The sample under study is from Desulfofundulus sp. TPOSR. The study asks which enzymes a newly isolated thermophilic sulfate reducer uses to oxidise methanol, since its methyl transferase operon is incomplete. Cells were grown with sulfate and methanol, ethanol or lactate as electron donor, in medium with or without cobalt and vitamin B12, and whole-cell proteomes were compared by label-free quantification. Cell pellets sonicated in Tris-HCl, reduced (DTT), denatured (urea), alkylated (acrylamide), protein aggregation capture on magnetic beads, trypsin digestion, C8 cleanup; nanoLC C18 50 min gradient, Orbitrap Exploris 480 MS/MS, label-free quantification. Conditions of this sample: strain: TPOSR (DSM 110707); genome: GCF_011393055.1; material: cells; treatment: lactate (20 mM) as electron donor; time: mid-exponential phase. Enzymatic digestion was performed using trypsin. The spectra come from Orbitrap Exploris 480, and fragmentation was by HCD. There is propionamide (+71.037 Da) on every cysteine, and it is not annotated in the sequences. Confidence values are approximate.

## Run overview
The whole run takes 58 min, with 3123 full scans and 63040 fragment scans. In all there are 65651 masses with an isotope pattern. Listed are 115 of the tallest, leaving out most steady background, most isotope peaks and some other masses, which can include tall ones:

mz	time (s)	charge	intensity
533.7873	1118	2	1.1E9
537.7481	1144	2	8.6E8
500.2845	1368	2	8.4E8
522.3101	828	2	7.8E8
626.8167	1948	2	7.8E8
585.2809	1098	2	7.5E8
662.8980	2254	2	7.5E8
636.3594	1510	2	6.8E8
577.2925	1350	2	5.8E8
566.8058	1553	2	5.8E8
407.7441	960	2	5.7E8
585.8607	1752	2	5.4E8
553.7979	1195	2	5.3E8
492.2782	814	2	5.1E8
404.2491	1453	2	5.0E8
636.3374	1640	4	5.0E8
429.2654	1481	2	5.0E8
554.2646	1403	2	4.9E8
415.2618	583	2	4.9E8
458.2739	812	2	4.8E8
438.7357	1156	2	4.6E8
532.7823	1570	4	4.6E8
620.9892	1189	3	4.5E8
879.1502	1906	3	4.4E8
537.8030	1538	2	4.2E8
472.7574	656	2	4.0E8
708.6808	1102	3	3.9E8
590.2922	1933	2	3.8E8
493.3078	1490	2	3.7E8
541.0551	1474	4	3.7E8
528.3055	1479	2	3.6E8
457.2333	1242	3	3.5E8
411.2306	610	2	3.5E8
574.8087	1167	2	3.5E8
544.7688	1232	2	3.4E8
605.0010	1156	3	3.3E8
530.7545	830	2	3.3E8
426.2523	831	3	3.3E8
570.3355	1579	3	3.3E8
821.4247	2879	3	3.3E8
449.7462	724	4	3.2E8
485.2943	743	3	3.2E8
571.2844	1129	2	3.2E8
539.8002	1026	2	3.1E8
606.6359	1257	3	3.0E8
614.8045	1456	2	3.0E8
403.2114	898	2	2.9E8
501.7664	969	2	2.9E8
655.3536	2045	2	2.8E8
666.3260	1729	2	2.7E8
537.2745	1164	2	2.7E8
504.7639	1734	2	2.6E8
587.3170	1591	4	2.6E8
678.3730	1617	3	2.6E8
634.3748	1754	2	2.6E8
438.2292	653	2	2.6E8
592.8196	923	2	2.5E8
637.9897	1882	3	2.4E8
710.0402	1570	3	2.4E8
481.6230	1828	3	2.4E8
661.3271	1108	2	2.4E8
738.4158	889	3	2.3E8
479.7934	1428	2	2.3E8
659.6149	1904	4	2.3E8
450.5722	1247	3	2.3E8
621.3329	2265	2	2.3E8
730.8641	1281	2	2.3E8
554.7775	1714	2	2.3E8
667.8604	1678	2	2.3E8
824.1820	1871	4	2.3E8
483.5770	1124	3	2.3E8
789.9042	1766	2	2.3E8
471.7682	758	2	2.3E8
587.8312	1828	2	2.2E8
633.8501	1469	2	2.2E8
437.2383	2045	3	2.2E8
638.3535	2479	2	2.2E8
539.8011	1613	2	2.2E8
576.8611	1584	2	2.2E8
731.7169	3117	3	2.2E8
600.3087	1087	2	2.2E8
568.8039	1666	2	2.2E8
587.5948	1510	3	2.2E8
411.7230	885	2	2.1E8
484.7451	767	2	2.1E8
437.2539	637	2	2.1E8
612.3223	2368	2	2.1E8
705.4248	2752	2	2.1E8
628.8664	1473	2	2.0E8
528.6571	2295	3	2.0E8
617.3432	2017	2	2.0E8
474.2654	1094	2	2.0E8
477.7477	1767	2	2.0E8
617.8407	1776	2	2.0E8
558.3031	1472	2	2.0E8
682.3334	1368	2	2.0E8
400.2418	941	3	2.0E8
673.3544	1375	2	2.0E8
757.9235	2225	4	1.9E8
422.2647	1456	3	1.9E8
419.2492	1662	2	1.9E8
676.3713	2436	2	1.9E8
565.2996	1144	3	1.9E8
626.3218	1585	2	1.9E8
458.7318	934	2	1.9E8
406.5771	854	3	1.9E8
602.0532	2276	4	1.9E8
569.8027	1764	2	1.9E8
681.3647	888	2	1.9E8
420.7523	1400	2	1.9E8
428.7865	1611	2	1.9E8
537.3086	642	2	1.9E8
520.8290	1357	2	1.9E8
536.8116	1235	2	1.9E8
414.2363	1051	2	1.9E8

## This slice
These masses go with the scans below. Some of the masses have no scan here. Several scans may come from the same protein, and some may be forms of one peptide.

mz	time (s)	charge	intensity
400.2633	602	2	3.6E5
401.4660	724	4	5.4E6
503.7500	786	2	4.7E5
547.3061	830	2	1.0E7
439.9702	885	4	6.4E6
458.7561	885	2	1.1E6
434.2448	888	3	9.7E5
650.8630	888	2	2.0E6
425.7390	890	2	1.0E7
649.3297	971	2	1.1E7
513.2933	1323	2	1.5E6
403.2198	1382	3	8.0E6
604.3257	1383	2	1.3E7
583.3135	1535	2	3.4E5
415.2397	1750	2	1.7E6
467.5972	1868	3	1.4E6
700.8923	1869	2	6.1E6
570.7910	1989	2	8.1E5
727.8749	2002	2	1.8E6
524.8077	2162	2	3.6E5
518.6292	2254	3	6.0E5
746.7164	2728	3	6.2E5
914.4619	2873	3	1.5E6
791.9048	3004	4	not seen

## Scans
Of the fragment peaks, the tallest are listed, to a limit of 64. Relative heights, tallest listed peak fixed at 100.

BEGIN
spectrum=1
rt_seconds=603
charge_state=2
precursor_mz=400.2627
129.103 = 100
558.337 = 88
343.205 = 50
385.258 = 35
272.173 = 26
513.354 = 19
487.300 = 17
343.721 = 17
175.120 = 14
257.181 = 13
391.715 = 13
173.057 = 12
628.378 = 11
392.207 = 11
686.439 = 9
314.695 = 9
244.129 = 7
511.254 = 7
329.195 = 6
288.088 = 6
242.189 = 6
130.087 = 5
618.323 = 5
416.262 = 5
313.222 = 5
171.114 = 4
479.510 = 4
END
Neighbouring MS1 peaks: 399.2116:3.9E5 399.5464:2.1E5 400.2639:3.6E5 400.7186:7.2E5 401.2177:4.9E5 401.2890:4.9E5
Rank 1: LKAAIQR
Match probability: 0.99
Protein: Probable transcriptional regulatory protein SAMN02745219_01919 (SAMN02745219_01919, A0A1M6H737, Desulfofundulus thermosubterraneus)
Matched peaks: y1 (175.12); y3 (416.26); y4 (487.30); y5 (558.34); y6 (686.44); y6(2+) (343.72); b2 (242.19); b3 (313.22)

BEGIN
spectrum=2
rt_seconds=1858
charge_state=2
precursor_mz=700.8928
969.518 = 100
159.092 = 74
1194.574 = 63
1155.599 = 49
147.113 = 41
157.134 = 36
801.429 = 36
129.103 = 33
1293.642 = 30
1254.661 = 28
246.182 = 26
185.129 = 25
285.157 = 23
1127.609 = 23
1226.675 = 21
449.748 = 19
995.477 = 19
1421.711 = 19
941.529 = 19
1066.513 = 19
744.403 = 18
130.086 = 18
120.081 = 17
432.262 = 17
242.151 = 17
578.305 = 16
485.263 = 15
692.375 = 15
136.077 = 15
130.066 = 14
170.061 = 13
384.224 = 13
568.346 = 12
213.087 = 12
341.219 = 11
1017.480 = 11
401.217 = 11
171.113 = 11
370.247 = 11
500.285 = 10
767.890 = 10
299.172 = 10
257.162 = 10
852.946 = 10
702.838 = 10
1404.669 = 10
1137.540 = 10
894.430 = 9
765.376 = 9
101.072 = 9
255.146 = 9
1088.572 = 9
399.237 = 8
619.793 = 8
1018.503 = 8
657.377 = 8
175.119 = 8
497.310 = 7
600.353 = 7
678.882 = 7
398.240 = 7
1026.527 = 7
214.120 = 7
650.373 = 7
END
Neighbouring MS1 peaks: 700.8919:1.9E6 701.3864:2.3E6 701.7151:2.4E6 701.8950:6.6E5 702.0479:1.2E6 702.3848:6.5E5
Rank 1: RLETPFGPAWVK
Match probability: 0.99
Protein: Probable 6-oxopurine nucleoside phosphorylase (SAMN02745219_01221, A0A1M6EJX7, Desulfofundulus thermosubterraneus)
Matched peaks: y1 (147.11); y2 (246.18); y3 (432.26); y5 (600.35); y6 (657.38); b3 (399.24); b4 (500.29); b6 (744.40); b7 (801.43); b7(2+) (401.22); b8(2+) (449.75); b9 (969.52); b9(2+) (485.26); b10 (1155.60); b10(2+) (578.31); b11 (1254.66); y1-H2O (129.10); y1-NH3 (130.09); a9 (941.53); a10 (1127.61); a11 (1226.68); parent-NH3(2+) (692.38); F immonium (120.08); W immonium (159.09)
Further peaks fit a co-eluting peptide: LAGGVAVIQVGAATETEMKEK (3+, m/z 701.38): b2 (185.13); b3 (242.15); b4 (299.17); b5 (398.24); b7 (568.35); y7 (894.43); y8 (995.48); y9 (1066.51); y11 (1194.57); y12 (1293.64)

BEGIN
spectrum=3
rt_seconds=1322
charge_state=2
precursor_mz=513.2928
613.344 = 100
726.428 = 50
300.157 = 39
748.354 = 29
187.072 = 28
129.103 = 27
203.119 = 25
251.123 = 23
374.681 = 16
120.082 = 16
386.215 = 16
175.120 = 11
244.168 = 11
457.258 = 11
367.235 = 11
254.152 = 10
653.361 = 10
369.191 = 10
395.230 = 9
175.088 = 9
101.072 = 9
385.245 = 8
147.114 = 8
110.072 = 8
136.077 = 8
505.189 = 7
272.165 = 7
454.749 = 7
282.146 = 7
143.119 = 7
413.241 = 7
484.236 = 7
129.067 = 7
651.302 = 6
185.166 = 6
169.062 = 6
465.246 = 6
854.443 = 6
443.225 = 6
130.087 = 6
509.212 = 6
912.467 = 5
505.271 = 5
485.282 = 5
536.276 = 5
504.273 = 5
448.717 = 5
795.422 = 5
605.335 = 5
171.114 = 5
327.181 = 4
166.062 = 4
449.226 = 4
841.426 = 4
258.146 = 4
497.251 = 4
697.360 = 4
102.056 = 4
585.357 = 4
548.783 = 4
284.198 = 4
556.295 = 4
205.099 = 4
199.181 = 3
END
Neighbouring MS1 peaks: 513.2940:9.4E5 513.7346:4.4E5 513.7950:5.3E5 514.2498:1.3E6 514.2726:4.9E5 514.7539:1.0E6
Rank 1: EGLLVGAPNR
Match probability: 0.95
Protein: FCD domain-containing protein (GFC01_00330, A0A6N7IL96, Desulfofundulus thermobenzoicus)
Matched peaks: y1 (175.12); y3 (386.22); y4 (457.26); y6 (613.34); y7 (726.43); b2 (187.07); b3 (300.16); b4 (413.24); y3-NH3 (369.19); y5-NH3 (497.25); b2-H2O (169.06); b3-H2O (282.15); b4-H2O (395.23); a1 (102.06); a3 (272.17); a4 (385.25); internal-GA-CO (101.07); internal-GA (129.07); internal-GL-CO (143.12); internal-GL (171.11); internal-GLL (284.20)

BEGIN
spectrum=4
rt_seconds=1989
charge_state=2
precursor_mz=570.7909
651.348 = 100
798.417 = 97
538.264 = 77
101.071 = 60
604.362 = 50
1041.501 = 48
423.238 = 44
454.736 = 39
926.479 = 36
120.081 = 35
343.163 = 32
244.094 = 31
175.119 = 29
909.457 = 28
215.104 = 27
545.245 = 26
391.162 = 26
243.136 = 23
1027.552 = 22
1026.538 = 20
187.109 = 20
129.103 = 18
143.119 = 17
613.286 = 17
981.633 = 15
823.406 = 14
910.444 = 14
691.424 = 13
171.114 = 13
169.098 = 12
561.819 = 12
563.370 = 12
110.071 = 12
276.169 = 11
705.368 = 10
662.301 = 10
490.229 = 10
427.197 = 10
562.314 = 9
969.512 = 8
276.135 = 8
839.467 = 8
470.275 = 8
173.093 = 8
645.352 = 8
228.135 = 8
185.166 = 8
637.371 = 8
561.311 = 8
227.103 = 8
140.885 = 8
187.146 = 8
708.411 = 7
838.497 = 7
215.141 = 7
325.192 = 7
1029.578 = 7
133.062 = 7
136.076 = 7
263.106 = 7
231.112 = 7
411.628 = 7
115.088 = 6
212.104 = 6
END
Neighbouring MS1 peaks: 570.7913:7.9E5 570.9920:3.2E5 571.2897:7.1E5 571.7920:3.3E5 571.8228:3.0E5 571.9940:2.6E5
Rank 1: VDQFLDFTR
Match probability: 0.99
Protein: Probable 6-oxopurine nucleoside phosphorylase (SAMN02745219_01221, A0A1M6EJX7, Desulfofundulus thermosubterraneus)
Matched peaks: y1 (175.12); y2 (276.17); y3 (423.24); y4 (538.26); y5 (651.35); y6 (798.42); y7 (926.48); y8 (1041.50); b2 (215.10); b3 (343.16); b4 (490.23); y7-NH3 (909.46); y7-H2O(2+) (454.74); a2 (187.11); internal-DQ (244.09); internal-DF (263.11); internal-QF (276.14); internal-DQF (391.16); Q immonium (101.07); F immonium (120.08)

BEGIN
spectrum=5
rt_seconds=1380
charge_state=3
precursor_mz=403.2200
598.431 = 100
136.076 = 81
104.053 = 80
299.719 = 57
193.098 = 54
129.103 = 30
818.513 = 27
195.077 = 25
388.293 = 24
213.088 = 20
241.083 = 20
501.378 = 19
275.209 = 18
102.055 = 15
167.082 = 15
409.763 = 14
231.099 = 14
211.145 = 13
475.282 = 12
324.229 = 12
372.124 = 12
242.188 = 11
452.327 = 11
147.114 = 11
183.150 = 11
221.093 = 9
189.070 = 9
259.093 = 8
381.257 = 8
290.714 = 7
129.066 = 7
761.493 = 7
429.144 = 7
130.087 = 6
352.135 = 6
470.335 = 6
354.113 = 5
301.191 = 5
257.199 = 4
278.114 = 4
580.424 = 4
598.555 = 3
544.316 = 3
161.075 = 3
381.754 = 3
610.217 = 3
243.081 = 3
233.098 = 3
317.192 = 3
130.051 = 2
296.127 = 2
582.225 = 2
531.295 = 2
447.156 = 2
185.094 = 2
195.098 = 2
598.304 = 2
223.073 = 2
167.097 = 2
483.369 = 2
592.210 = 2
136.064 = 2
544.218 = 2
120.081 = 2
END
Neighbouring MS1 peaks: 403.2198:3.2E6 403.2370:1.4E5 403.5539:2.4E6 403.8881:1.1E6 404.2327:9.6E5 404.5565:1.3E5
Rank 1: EEMGYPLLKK
Match probability: 0.99
Protein: Glycine--tRNA ligase alpha subunit (glyQ, A0A1M6A5V3, Desulfofundulus thermosubterraneus)
Matched peaks: y1 (147.11); y2 (275.21); y3 (388.29); y4 (501.38); y5 (598.43); y5(2+) (299.72); y6 (761.49); y7 (818.51); y7(2+) (409.76); y8(2+) (475.28); y8(3+) (317.19); b2 (259.09); b4 (447.16); b5 (610.22); y1-H2O (129.10); y1-NH3 (130.09); y2-H2O (257.20); y4-H2O (483.37); y9-NH3(2+) (531.30); b2-H2O (241.08); b3-H2O (372.12); b4-H2O (429.14); b5-H2O (592.21); a1 (102.06); a2 (231.10); a5 (582.23); internal-MG-CO (161.08); internal-PL-CO (183.15); internal-MG (189.07); internal-GY-CO (193.10); internal-PL (211.15); internal-GY (221.09); internal-LK (242.19); internal-PLL (324.23); internal-MGY (352.14); internal-PLLK (452.33); M immonium (104.05); Y immonium (136.08)

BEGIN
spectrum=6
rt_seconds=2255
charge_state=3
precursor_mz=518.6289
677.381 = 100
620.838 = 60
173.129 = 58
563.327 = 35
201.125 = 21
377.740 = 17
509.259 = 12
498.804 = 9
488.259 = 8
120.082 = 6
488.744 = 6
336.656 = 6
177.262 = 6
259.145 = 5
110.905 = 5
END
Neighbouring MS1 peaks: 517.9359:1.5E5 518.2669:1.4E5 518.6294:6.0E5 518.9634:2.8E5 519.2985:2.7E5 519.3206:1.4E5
Rank 1: SLLDEIEGIGPVRR
Match probability: 0.90
Protein: UvrABC system protein C (uvrC, A0A1M6C3B0, Desulfofundulus thermosubterraneus)
Matched peaks: y7(2+) (377.74); y9(2+) (498.80); y10(2+) (563.33); y11(2+) (620.84); y12(2+) (677.38); b2 (201.13); a2 (173.13)

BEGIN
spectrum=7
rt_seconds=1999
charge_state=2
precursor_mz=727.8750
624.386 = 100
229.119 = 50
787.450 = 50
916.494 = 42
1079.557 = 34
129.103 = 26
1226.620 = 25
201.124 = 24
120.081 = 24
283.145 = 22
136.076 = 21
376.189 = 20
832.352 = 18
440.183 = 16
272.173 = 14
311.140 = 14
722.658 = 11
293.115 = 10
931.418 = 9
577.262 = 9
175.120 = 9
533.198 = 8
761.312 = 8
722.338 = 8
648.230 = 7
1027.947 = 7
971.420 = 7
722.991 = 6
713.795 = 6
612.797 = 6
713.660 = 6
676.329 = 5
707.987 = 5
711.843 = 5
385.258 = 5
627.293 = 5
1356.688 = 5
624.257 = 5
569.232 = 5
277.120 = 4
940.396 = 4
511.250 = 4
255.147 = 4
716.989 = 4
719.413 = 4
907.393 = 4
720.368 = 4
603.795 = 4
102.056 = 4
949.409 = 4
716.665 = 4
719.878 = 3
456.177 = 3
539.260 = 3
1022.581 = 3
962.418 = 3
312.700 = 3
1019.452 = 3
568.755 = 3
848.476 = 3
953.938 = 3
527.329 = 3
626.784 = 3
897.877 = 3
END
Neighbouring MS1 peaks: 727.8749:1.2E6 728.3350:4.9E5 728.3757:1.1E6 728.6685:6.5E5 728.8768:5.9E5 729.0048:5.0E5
Rank 1: VEFYEYPAALPR
Match probability: 0.99
Protein: tRNA nucleotidyltransferase (CCA-adding enzyme) (SAMN02745219_01993, A0A1M6HEQ0, Desulfofundulus thermosubterraneus)
Matched peaks: y1 (175.12); y2 (272.17); y3 (385.26); y5 (527.33); y6 (624.39); y6(2+) (312.70); y7 (787.45); y8 (916.49); y9 (1079.56); y10 (1226.62); b2 (229.12); b3 (376.19); y2-NH3 (255.15); a2 (201.12); internal-EF (277.12); internal-FY-CO (283.15); internal-YE (293.12); internal-FY (311.14); internal-EFY (440.18); internal-YEY (456.18); E immonium (102.06); F immonium (120.08); Y immonium (136.08)

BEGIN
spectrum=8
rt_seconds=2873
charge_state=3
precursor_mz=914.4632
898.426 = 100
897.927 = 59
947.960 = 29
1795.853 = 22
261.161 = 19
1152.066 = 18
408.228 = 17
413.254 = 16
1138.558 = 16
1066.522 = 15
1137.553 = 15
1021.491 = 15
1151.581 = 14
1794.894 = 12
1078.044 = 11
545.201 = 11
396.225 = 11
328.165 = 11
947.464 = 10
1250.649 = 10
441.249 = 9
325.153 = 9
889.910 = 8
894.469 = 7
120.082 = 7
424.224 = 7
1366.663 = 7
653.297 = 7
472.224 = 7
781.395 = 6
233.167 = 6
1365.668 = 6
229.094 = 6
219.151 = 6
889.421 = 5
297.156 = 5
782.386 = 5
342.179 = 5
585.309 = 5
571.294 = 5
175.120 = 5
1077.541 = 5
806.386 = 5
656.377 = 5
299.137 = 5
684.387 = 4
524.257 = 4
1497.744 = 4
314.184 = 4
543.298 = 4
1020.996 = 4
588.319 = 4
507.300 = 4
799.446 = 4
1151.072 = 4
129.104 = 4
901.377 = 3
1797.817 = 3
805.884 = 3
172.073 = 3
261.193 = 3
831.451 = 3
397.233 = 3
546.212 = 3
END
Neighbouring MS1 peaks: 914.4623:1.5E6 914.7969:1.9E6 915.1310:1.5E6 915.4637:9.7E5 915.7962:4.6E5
Rank 1: VGNGIFLFVPSNMDIAGDIKEYGER
Match probability: 0.99
Protein: Cell division protein SepF (sepF, A0A1M6CFT1, Desulfofundulus thermosubterraneus)
Matched peaks: y1 (175.12); y4 (524.26); y5 (653.30); y6 (781.40); y7 (894.47); y9 (1066.52); y10 (1137.55); y11 (1250.65); y12 (1365.67); y14(2+) (805.88); y16(2+) (897.93); y17(2+) (947.46); y18(2+) (1021.00); y19(2+) (1077.54); y20(2+) (1151.07); b4 (328.17); b5 (441.25); b6 (588.32); y16-NH3(2+) (889.42); b5-NH3 (424.22); b6-NH3 (571.29); b7-NH3 (684.39); b8-NH3 (831.45); a2 (129.10); a5 (413.25); internal-GNG (229.09); internal-PSN (299.14); internal-GNGI (342.18); internal-FLF (408.23); internal-FLFV (507.30); F immonium (120.08); y14(2+)+i (806.39); y16(2+)+i (898.43); y19(2+)+i (1078.04); y10+i (1138.56); y12+i (1366.66)

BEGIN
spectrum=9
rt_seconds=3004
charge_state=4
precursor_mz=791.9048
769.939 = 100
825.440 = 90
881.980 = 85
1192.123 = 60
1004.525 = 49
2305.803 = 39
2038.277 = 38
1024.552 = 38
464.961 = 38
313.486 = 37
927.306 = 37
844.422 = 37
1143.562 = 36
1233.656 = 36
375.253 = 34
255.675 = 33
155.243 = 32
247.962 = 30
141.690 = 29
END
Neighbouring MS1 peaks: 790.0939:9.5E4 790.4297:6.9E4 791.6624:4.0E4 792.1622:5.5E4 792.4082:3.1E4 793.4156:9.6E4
Rank 1: no reliable match

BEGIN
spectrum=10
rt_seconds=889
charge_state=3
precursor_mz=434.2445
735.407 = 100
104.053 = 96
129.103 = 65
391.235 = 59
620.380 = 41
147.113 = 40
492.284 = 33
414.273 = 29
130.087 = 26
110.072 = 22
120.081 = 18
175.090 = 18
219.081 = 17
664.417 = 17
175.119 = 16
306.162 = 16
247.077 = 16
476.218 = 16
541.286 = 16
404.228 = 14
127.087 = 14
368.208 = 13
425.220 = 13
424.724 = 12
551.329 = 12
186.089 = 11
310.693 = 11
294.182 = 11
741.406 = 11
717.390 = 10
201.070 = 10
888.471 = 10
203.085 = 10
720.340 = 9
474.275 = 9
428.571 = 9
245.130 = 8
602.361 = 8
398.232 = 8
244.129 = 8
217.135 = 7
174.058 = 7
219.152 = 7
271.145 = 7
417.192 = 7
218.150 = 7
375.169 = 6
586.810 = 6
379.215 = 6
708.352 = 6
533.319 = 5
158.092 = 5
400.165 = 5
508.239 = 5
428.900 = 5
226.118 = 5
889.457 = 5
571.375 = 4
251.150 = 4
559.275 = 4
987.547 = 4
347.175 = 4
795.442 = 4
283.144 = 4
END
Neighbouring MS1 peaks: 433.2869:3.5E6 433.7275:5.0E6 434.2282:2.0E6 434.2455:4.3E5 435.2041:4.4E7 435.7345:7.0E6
Rank 1: KGQVFSLHTQR
Match probability: 0.90
Protein: Cell division protein SepF (sepF, A0A1M6CFT1, Desulfofundulus thermosubterraneus)
Matched peaks: y1 (175.12); y3 (404.23); y4 (541.29); y4(2+) (271.15); y6 (741.41); y7 (888.47); y8 (987.55); y10(2+) (586.81); y1-NH3 (158.09); parent-NH3(3+) (428.57); H immonium (110.07); F immonium (120.08)

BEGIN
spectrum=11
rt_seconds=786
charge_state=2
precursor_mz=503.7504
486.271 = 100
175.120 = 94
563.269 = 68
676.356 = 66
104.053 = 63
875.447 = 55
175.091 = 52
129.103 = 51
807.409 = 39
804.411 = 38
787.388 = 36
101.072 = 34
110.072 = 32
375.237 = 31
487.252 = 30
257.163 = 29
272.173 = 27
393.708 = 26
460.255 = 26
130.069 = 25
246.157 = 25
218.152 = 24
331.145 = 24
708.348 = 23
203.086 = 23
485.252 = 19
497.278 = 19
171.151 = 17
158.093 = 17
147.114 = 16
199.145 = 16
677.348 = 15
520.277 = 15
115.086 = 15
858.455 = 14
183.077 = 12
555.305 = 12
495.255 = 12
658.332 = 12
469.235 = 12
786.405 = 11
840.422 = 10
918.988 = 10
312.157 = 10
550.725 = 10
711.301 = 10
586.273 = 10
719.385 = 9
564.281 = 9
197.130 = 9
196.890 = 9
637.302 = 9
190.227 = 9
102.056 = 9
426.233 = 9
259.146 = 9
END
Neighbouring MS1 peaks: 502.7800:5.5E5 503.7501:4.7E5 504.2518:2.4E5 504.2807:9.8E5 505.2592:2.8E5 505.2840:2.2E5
Rank 1: MAQISEEAK
Match probability: 0.99
Protein: FCD domain-containing protein (GFC01_00330, A0A6N7IL96, Desulfofundulus thermobenzoicus)
Matched peaks: y1 (147.11); y2 (218.15); y5 (563.27); y6 (676.36); y7 (804.41); y8 (875.45); b2 (203.09); b3 (331.15); y1-H2O (129.10); y7-H2O (786.41); y7-NH3 (787.39); y7-H2O(2+) (393.71); a2 (175.09); Q immonium (101.07); E immonium (102.06); M immonium (104.05)

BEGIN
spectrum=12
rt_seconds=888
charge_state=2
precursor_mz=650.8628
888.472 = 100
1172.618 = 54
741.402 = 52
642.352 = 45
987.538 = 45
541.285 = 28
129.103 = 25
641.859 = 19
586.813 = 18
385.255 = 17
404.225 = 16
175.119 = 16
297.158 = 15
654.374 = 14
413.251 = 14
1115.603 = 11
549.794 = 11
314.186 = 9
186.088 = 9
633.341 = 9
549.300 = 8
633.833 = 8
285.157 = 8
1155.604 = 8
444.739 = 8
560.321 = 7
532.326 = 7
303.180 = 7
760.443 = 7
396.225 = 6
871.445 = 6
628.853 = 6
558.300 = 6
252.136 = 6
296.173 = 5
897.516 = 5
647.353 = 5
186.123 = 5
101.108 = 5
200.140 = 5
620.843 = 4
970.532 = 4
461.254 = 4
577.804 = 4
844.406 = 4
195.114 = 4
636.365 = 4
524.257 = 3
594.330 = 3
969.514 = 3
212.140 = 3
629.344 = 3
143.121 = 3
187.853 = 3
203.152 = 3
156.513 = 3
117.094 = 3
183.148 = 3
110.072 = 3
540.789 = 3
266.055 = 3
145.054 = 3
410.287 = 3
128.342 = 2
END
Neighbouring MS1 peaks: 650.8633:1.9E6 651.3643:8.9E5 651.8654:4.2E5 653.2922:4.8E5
Same neutral mass as scan 10, in a different charge state and at about the same time. The peaks in common include scan 10's y1, y3, y4, y6, y7, y8 and y10(2+).
Rank 1: KGQVFSLHTQR
Match probability: 0.99
Protein: Cell division protein SepF (sepF, A0A1M6CFT1, Desulfofundulus thermosubterraneus)
Matched peaks: y1 (175.12); y2 (303.18); y3 (404.23); y4 (541.29); y5 (654.37); y6 (741.40); y7 (888.47); y7(2+) (444.74); y8 (987.54); y9 (1115.60); y9(2+) (558.30); y10 (1172.62); y10(2+) (586.81); b2 (186.12); b3 (314.19); b4 (413.25); b5 (560.32); b6 (647.35); b7 (760.44); y4-NH3 (524.26); y5-H2O (636.37); y7-NH3 (871.45); y9-H2O(2+) (549.30); y9-NH3(2+) (549.79); y10-NH3 (1155.60); y10-H2O(2+) (577.80); b3-H2O (296.17); b3-NH3 (297.16); b4-NH3 (396.23); b6-H2O (629.34); a1 (101.11); a4 (385.26); a5 (532.33); parent-H2O(2+) (641.86); parent-NH3(2+) (642.35); internal-GQ (186.09); internal-GQV (285.16); H immonium (110.07)

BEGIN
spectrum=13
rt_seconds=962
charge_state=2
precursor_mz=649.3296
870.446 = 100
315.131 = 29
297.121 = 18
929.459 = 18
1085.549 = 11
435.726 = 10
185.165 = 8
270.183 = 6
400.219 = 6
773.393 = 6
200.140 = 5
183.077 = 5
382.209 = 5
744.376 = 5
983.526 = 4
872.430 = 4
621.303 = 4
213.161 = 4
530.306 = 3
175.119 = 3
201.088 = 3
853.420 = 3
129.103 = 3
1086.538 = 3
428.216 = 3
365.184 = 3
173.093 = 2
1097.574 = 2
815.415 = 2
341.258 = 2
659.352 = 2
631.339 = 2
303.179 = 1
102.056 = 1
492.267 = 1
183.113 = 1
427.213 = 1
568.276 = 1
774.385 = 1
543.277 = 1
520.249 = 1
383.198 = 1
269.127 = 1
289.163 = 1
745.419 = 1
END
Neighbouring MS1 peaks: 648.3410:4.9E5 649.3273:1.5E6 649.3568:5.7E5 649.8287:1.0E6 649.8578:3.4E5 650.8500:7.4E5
Rank 1: EANIPNENIQR
Match probability: 0.99
Protein: Probable transcriptional regulatory protein SAMN02745219_01919 (SAMN02745219_01919, A0A1M6H737, Desulfofundulus thermosubterraneus)
Matched peaks: y1 (175.12); y2 (303.18); y4 (530.31); y5 (659.35); y6 (773.39); y7 (870.45); y7(2+) (435.73); y8 (983.53); y8(2+) (492.27); y9 (1097.57); b2 (201.09); b3 (315.13); b4 (428.22); y7-NH3 (853.42); y7-NH3(2+) (427.21); b2-H2O (183.08); b3-H2O (297.12); b6-H2O (621.30); a1 (102.06); a2 (173.09); a4 (400.22); internal-PNENI (568.28)
Further peaks fit a co-eluting peptide: VIGVGGAGNNAVNR (2+, m/z 649.36): b2 (213.16); b3 (270.18); y2 (289.16); y7 (744.38); y8 (815.42); y10 (929.46); y12 (1085.55)

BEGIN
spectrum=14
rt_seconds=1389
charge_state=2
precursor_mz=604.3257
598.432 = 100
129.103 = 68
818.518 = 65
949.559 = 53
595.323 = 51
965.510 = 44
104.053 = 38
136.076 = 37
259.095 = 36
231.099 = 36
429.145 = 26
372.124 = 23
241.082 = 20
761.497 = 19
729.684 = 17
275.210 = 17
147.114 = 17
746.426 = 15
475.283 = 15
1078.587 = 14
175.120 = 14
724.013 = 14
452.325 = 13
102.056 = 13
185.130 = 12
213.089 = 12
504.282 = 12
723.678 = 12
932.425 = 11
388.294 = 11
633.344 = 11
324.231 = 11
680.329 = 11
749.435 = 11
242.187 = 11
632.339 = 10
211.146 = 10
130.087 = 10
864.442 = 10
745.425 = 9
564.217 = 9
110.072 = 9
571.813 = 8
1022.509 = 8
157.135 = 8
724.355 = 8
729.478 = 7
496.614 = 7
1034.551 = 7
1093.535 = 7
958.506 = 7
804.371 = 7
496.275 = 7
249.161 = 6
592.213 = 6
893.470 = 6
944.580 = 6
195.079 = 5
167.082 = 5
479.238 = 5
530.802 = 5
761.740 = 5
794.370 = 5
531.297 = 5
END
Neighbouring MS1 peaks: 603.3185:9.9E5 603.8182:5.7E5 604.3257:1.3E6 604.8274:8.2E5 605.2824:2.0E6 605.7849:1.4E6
Same neutral mass as scan 5, at another charge and at about the same time. Recurring here: scan 5's b2, y1, y2, y3, y5, y6, y7 and y8(2+).
Rank 1: EEMGYPLLKK
Match probability: 0.99
Protein: Glycine--tRNA ligase alpha subunit (glyQ, A0A1M6A5V3, Desulfofundulus thermosubterraneus)
Matched peaks: y1 (147.11); y2 (275.21); y3 (388.29); y5 (598.43); y6 (761.50); y7 (818.52); y8 (949.56); y8(2+) (475.28); b2 (259.10); y1-H2O (129.10); y1-NH3 (130.09); y9-H2O(2+) (530.80); y9-NH3(2+) (531.30); b2-H2O (241.08); b3-H2O (372.12); b4-H2O (429.15); b5-H2O (592.21); a1 (102.06); a2 (231.10); parent-H2O(2+) (595.32); internal-PL (211.15); internal-LK (242.19); internal-PLL (324.23); internal-PLLK (452.33); M immonium (104.05); Y immonium (136.08)

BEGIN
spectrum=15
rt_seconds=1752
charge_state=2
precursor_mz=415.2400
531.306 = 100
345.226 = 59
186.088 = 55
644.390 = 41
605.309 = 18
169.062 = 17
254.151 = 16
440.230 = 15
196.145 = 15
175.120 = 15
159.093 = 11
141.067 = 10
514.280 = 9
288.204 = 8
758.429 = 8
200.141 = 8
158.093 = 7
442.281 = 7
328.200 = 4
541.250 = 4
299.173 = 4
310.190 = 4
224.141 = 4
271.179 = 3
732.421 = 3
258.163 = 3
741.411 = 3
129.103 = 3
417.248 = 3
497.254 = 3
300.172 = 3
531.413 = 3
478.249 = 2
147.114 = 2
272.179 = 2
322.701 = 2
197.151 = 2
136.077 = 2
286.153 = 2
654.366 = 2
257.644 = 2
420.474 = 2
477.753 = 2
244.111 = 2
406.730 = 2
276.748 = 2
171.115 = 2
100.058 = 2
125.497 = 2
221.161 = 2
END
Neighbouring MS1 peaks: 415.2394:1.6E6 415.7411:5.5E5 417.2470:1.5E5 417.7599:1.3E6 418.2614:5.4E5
Rank 1: ANIWGLR
Match probability: 0.99
Protein: Probable 6-oxopurine nucleoside phosphorylase (SAMN02745219_01221, A0A1M6EJX7, Desulfofundulus thermosubterraneus)
Matched peaks: y1 (175.12); y2 (288.20); y3 (345.23); y4 (531.31); y5 (644.39); y5(2+) (322.70); y6 (758.43); b2 (186.09); b3 (299.17); y3-NH3 (328.20); y4-NH3 (514.28); y4-NH3(2+) (257.64); y6-NH3 (741.41); b2-NH3 (169.06); a2 (158.09); a3 (271.18); parent-NH3(2+) (406.73); internal-GL (171.12); internal-WG (244.11); internal-IW-CO (272.18); internal-IW (300.17); W immonium (159.09)

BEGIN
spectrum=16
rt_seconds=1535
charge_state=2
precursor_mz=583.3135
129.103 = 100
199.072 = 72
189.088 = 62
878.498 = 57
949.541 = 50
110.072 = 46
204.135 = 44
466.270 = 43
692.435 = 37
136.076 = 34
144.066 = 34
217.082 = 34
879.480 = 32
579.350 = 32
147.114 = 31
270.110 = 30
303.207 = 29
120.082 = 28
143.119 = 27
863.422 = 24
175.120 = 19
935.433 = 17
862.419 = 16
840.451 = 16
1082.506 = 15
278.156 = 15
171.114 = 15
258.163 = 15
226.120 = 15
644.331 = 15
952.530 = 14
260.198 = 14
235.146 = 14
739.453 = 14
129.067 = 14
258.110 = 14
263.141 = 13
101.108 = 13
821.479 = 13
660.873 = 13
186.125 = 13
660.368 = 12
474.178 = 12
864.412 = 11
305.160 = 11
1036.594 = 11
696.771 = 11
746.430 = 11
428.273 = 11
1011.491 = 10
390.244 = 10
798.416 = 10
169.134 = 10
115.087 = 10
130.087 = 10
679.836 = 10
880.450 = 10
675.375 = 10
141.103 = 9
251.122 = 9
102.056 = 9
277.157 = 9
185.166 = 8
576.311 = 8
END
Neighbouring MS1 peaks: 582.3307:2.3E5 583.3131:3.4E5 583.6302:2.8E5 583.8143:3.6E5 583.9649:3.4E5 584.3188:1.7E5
Rank 1: DTAGEIIYVGK
Match probability: 0.99
Protein: UvrABC system protein C (uvrC, A0A1M6C3B0, Desulfofundulus thermosubterraneus)
Matched peaks: y1 (147.11); y2 (204.14); y3 (303.21); y4 (466.27); y5 (579.35); y6 (692.44); y7 (821.48); y8 (878.50); y9 (949.54); b2 (217.08); b5 (474.18); b8 (863.42); y1-H2O (129.10); y1-NH3 (130.09); y2-H2O (186.13); b2-H2O (199.07); b3-H2O (270.11); a2 (189.09); internal-AG (129.07); internal-YV-CO (235.15); internal-AGE (258.11); internal-YV (263.14); internal-IY (277.16); K immonium (101.11); E immonium (102.06); Y immonium (136.08)

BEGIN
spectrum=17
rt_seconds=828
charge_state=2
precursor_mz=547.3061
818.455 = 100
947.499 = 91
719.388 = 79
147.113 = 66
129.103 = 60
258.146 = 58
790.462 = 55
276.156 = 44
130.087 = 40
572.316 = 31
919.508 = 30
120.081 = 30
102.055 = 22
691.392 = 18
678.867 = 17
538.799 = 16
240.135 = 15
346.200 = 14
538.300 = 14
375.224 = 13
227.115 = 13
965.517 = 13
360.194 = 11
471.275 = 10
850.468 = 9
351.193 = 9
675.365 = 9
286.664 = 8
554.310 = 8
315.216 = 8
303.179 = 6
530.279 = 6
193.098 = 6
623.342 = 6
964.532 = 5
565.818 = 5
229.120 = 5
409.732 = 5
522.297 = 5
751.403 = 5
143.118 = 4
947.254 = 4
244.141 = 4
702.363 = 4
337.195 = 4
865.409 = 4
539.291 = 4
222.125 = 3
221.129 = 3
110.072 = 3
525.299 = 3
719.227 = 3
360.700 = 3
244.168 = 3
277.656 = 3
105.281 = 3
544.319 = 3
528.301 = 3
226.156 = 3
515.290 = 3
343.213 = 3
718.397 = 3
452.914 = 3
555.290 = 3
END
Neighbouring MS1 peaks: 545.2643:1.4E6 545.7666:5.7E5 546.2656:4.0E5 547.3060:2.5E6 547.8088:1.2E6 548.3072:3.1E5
Rank 1: SRVQTFVEK
Match probability: 0.99
Protein: Probable 6-oxopurine nucleoside phosphorylase (SAMN02745219_01221, A0A1M6EJX7, Desulfofundulus thermosubterraneus)
Matched peaks: y1 (147.11); y2 (276.16); y3 (375.22); y4 (522.30); y5 (623.34); y6 (751.40); y7 (850.47); b2 (244.14); b3 (343.21); b4 (471.28); b5 (572.32); b5(2+) (286.66); b6 (719.39); b6(2+) (360.19); b7 (818.46); b7(2+) (409.73); b8 (947.50); y1-H2O (129.10); y1-NH3 (130.09); y2-H2O (258.15); b2-NH3 (227.12); b5-H2O (554.31); b5-NH3 (555.29); b5-H2O(2+) (277.66); b6-NH3 (702.36); b6-H2O(2+) (351.19); a3 (315.22); a5 (544.32); a6 (691.39); a7 (790.46); a8 (919.51); parent-H2O(2+) (538.30); parent-NH3(2+) (538.80); internal-VE (229.12); E immonium (102.06); F immonium (120.08)

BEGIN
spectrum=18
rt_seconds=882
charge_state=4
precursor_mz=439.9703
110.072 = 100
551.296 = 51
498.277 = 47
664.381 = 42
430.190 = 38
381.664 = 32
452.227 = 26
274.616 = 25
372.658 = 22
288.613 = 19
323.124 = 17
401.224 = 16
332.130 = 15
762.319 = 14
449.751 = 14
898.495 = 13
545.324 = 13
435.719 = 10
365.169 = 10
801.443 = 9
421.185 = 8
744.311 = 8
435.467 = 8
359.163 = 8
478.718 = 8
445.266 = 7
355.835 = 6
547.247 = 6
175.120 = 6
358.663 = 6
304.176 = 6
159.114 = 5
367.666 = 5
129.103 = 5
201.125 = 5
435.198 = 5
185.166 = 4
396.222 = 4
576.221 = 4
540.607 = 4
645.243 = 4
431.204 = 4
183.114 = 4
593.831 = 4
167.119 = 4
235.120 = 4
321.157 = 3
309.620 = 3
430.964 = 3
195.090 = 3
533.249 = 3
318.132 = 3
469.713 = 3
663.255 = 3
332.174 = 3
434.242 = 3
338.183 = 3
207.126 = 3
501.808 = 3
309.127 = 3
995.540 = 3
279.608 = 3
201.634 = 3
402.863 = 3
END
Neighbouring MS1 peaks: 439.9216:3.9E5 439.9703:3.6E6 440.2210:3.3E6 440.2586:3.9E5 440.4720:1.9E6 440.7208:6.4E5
Rank 1: HGEDHSVPPHLVNYR
Match probability: 0.99
Protein: Probable 6-oxopurine nucleoside phosphorylase (SAMN02745219_01221, A0A1M6EJX7, Desulfofundulus thermosubterraneus)
Matched peaks: y1 (175.12); y2 (338.18); y3 (452.23); y4 (551.30); y5 (664.38); y6 (801.44); y6(2+) (401.22); y7 (898.50); y7(2+) (449.75); y8 (995.54); y8(2+) (498.28); y14(3+) (540.61); b2 (195.09); b5 (576.22); b5(2+) (288.61); b6 (663.26); b6(2+) (332.13); b7 (762.32); b7(2+) (381.66); b8(2+) (430.19); b9(2+) (478.72); b10(2+) (547.25); b10(3+) (365.17); b11(3+) (402.86); y2-NH3 (321.16); y3-NH3 (435.20); b5-H2O(2+) (279.61); b6-H2O (645.24); b6-H2O(2+) (323.12); b7-H2O (744.31); b7-H2O(2+) (372.66); b8-H2O(2+) (421.19); b9-H2O(2+) (469.71); parent-H2O(4+) (435.47); parent-NH3(4+) (435.72); internal-PH-CO (207.13); internal-PH (235.12); internal-PPH (332.17); H immonium (110.07)

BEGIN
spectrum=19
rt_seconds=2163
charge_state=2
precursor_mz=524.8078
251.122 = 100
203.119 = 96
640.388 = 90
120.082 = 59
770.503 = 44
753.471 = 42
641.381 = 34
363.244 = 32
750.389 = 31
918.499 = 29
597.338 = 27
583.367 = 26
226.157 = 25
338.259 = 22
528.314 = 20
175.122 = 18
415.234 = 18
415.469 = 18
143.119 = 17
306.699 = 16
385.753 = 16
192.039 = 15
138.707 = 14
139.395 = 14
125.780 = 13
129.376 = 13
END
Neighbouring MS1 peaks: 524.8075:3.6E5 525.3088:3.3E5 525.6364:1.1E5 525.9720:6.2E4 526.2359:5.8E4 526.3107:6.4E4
Rank 1: none found

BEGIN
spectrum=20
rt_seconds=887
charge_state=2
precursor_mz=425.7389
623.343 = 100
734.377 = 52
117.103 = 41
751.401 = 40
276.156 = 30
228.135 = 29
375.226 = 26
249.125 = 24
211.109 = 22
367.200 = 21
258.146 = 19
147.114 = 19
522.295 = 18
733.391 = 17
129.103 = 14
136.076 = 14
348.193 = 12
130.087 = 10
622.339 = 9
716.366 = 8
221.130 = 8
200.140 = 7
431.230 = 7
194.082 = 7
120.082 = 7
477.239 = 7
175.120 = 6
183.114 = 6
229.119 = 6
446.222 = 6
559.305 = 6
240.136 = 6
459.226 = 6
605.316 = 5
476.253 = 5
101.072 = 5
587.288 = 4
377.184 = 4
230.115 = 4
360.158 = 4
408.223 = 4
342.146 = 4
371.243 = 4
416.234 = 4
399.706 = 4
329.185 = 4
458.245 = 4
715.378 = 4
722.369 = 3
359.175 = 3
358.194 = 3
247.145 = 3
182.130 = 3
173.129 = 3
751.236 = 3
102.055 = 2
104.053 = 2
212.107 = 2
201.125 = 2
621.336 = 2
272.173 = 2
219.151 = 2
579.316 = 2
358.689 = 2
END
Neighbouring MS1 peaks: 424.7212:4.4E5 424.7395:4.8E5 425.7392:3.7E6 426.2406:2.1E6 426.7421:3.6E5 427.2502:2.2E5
Relative to scan 17, this peptide measures about 243.13 Da lighter. The peaks in common include scan 17's y1, y2, y3, y4, y5 and y6. Moved by the same mass: that scan's b4 to 228.14 (b2 here), b5 to 329.19 (b3 here), b6 to 476.25 (b4 here).
Rank 1: VQTFVEK
Match probability: 0.99
Protein: Probable 6-oxopurine nucleoside phosphorylase (SAMN02745219_01221, A0A1M6EJX7, Desulfofundulus thermosubterraneus)
Matched peaks: y1 (147.11); y2 (276.16); y3 (375.23); y4 (522.30); y5 (623.34); y6 (751.40); b2 (228.14); b3 (329.19); b4 (476.25); y1-H2O (129.10); y1-NH3 (130.09); y2-H2O (258.15); y6-H2O (733.39); y6-NH3 (734.38); y6-H2O(2+) (367.20); b2-NH3 (211.11); b4-H2O (458.25); b4-NH3 (459.23); a2 (200.14); internal-VE-CO (201.13); internal-FV-CO (219.15); internal-TF-CO (221.13); internal-VE (229.12); internal-QT (230.12); internal-FV (247.15); internal-TF (249.13); internal-TFV (348.19); internal-QTF-H2O (359.18); internal-QTF (377.18); internal-TFVE (477.24); Q immonium (101.07); E immonium (102.06); F immonium (120.08)

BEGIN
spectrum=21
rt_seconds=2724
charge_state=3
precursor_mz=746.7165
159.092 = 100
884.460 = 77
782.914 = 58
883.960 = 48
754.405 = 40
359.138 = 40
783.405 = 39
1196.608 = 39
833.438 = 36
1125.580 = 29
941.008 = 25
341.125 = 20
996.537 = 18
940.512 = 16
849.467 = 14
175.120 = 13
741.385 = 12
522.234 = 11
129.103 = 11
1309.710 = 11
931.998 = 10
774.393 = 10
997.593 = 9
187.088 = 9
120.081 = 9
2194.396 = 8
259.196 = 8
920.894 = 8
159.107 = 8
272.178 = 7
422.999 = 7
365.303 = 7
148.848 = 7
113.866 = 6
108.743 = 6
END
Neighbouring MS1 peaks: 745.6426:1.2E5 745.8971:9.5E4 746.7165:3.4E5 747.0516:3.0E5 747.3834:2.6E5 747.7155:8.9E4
Rank 1: GDWLTTGPTLAEFEKQFAAR
Match probability: 0.99
Protein: UDP-4-amino-4,6-dideoxy-N-acetyl-beta-L-altrosamine transaminase (SAMN02745219_01592, A0A1M6FXZ9, Desulfofundulus thermosubterraneus)
Matched peaks: y1 (175.12); y7 (849.47); y8 (996.54); y9 (1125.58); y10 (1196.61); y11 (1309.71); y13(2+) (754.41); y14(2+) (782.91); y15(2+) (833.44); y16(2+) (883.96); y17(2+) (940.51); b3 (359.14); y14-NH3(2+) (774.39); y17-NH3(2+) (932.00); b3-H2O (341.13); F immonium (120.08); W immonium (159.09); y16(2+)+i (884.46); y17(2+)+i (941.01)

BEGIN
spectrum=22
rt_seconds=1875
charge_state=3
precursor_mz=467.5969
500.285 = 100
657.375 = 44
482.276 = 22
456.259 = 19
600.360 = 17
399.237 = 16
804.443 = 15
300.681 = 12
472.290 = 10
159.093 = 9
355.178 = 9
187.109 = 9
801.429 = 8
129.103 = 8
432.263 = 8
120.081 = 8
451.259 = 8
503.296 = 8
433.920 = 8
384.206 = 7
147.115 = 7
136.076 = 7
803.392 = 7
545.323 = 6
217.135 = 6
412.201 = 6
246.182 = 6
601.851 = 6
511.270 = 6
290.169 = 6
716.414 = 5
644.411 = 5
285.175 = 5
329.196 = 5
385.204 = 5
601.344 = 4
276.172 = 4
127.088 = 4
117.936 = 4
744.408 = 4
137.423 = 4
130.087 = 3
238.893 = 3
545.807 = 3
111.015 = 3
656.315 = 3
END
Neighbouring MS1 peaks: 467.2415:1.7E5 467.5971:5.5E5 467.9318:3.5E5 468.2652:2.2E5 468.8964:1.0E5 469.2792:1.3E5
The same neutral mass as scan 2, in a different charge state and at about the same time. The peaks in common include that scan's b4, b6, b7, y1, y2, y3, y5 and y6.
Rank 1: RLETPFGPAWVK
Match probability: 0.99
Protein: Probable 6-oxopurine nucleoside phosphorylase (SAMN02745219_01221, A0A1M6EJX7, Desulfofundulus thermosubterraneus)
Matched peaks: y1 (147.12); y2 (246.18); y3 (432.26); y4 (503.30); y5 (600.36); y5(2+) (300.68); y6 (657.38); y7 (804.44); b3 (399.24); b4 (500.29); b6 (744.41); b7 (801.43); y1-H2O (129.10); y1-NH3 (130.09); b2-NH3(2+) (127.09); b4-H2O (482.28); b5-H2O(2+) (290.17); a4 (472.29); a6 (716.41); internal-PAW (355.18); internal-GPAW (412.20); F immonium (120.08); W immonium (159.09)

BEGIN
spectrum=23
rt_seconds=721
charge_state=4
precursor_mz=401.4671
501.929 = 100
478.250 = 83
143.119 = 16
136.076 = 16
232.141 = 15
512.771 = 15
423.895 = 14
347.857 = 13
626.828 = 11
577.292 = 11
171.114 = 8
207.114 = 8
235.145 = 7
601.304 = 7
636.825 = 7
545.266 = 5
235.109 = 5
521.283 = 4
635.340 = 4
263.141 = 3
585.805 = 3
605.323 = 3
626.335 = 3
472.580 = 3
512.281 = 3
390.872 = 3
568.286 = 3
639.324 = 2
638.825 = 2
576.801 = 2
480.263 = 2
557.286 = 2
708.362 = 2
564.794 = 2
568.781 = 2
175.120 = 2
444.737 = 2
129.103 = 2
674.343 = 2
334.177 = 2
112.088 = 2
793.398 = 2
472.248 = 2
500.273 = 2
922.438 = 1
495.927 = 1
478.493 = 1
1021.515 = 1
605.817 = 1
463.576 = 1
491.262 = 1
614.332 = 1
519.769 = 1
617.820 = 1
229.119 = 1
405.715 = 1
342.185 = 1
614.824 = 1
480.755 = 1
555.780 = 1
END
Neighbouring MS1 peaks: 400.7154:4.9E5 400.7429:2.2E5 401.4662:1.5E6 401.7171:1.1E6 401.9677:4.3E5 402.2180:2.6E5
Rank 1: VAYVEPSRRPTDGR
Match probability: 0.99
Protein: Glycine--tRNA ligase alpha subunit (glyQ, A0A1M6A5V3, Desulfofundulus thermosubterraneus)
Matched peaks: y1 (175.12); y2 (232.14); y5 (545.27); y9(2+) (521.28); y9(3+) (347.86); y10(2+) (585.81); y10(3+) (390.87); y11(2+) (635.34); y11(3+) (423.90); y12(3+) (478.25); y13(3+) (501.93); b2 (171.11); b3 (334.18); y6-H2O(2+) (342.19); y9-H2O(2+) (512.28); y9-NH3(2+) (512.77); y10-H2O(2+) (576.80); y10-NH3(2+) (577.29); y11-H2O(2+) (626.34); y11-NH3(2+) (626.83); y12-NH3(2+) (708.36); a2 (143.12); internal-AY-CO (207.11); internal-VE (229.12); internal-AY (235.11); internal-YV-CO (235.15); internal-YV (263.14); R-NH3 immonium (112.09); Y immonium (136.08)

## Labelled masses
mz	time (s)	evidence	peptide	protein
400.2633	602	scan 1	LKAAIQR	Probable transcriptional regulatory protein SAMN02745219_01919 (A0A1M6H737)
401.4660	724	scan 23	VAYVEPSRRPTDGR	glyQ
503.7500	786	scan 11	MAQISEEAK	FCD domain-containing protein (A0A6N7IL96)
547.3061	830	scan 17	SRVQTFVEK	Probable 6-oxopurine nucleoside phosphorylase (A0A1M6EJX7)
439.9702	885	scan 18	HGEDHSVPPHLVNYR	Probable 6-oxopurine nucleoside phosphorylase (A0A1M6EJX7)
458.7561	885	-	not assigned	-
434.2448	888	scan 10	KGQVFSLHTQR	sepF
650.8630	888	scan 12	KGQVFSLHTQR	sepF
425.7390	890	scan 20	VQTFVEK	Probable 6-oxopurine nucleoside phosphorylase (A0A1M6EJX7)
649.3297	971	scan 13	EANIPNENIQR	Probable transcriptional regulatory protein SAMN02745219_01919 (A0A1M6H737)
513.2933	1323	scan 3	EGLLVGAPNR	FCD domain-containing protein (A0A6N7IL96)
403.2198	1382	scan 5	EEMGYPLLKK	glyQ
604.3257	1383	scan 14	EEMGYPLLKK	glyQ
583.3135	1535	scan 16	DTAGEIIYVGK	uvrC
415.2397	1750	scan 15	ANIWGLR	Probable 6-oxopurine nucleoside phosphorylase (A0A1M6EJX7)
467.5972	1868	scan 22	RLETPFGPAWVK	Probable 6-oxopurine nucleoside phosphorylase (A0A1M6EJX7)
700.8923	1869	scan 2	RLETPFGPAWVK	Probable 6-oxopurine nucleoside phosphorylase (A0A1M6EJX7)
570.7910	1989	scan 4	VDQFLDFTR	Probable 6-oxopurine nucleoside phosphorylase (A0A1M6EJX7)
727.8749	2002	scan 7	VEFYEYPAALPR	tRNA nucleotidyltransferase (CCA-adding enzyme) (A0A1M6HEQ0)
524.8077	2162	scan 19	not assigned	-
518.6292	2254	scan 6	SLLDEIEGIGPVRR	uvrC
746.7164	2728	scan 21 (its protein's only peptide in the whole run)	GDWLTTGPTLAEFEKQFAAR	UDP-4-amino-4,6-dideoxy-N-acetyl-beta-L-altrosamine transaminase (A0A1M6FXZ9) (rests on one peptide)
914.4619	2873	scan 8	VGNGIFLFVPSNMDIAGDIKEYGER	sepF
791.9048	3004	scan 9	not assigned	-

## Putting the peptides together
- Scans 1 and 13: 2 peptides of Probable transcriptional regulatory protein SAMN02745219_01919 (SAMN02745219_01919, A0A1M6H737, Desulfofundulus thermosubterraneus). These scans cover residues 49-55 and 58-68 of its 242 residues.
- Scans 2, 4, 15, 17, 18, 20 and 22: 6 peptides of Probable 6-oxopurine nucleoside phosphorylase (SAMN02745219_01221, A0A1M6EJX7, Desulfofundulus thermosubterraneus). These scans cover residues 25-36, 51-72 and 100-117 of its 260 residues.
- Scans 3 and 11: 2 peptides of FCD domain-containing protein (GFC01_00330, A0A6N7IL96, Desulfofundulus thermobenzoicus). These scans cover residues 61-70 and 113-121 of its 250 residues.
- Scans 5, 14 and 23: 2 peptides of Glycine--tRNA ligase alpha subunit (glyQ, A0A1M6A5V3, Desulfofundulus thermosubterraneus). These scans cover residues 50-63 and 280-289 of its 289 residues.
- Scans 6 and 16: 2 peptides of UvrABC system protein C (uvrC, A0A1M6C3B0, Desulfofundulus thermosubterraneus). These scans cover residues 21-31 and 565-578 of its 619 residues.
- Scans 8, 10 and 12: 2 peptides of Cell division protein SepF (sepF, A0A1M6CFT1, Desulfofundulus thermosubterraneus). These scans cover residues 40-50 and 111-135 of its 143 residues.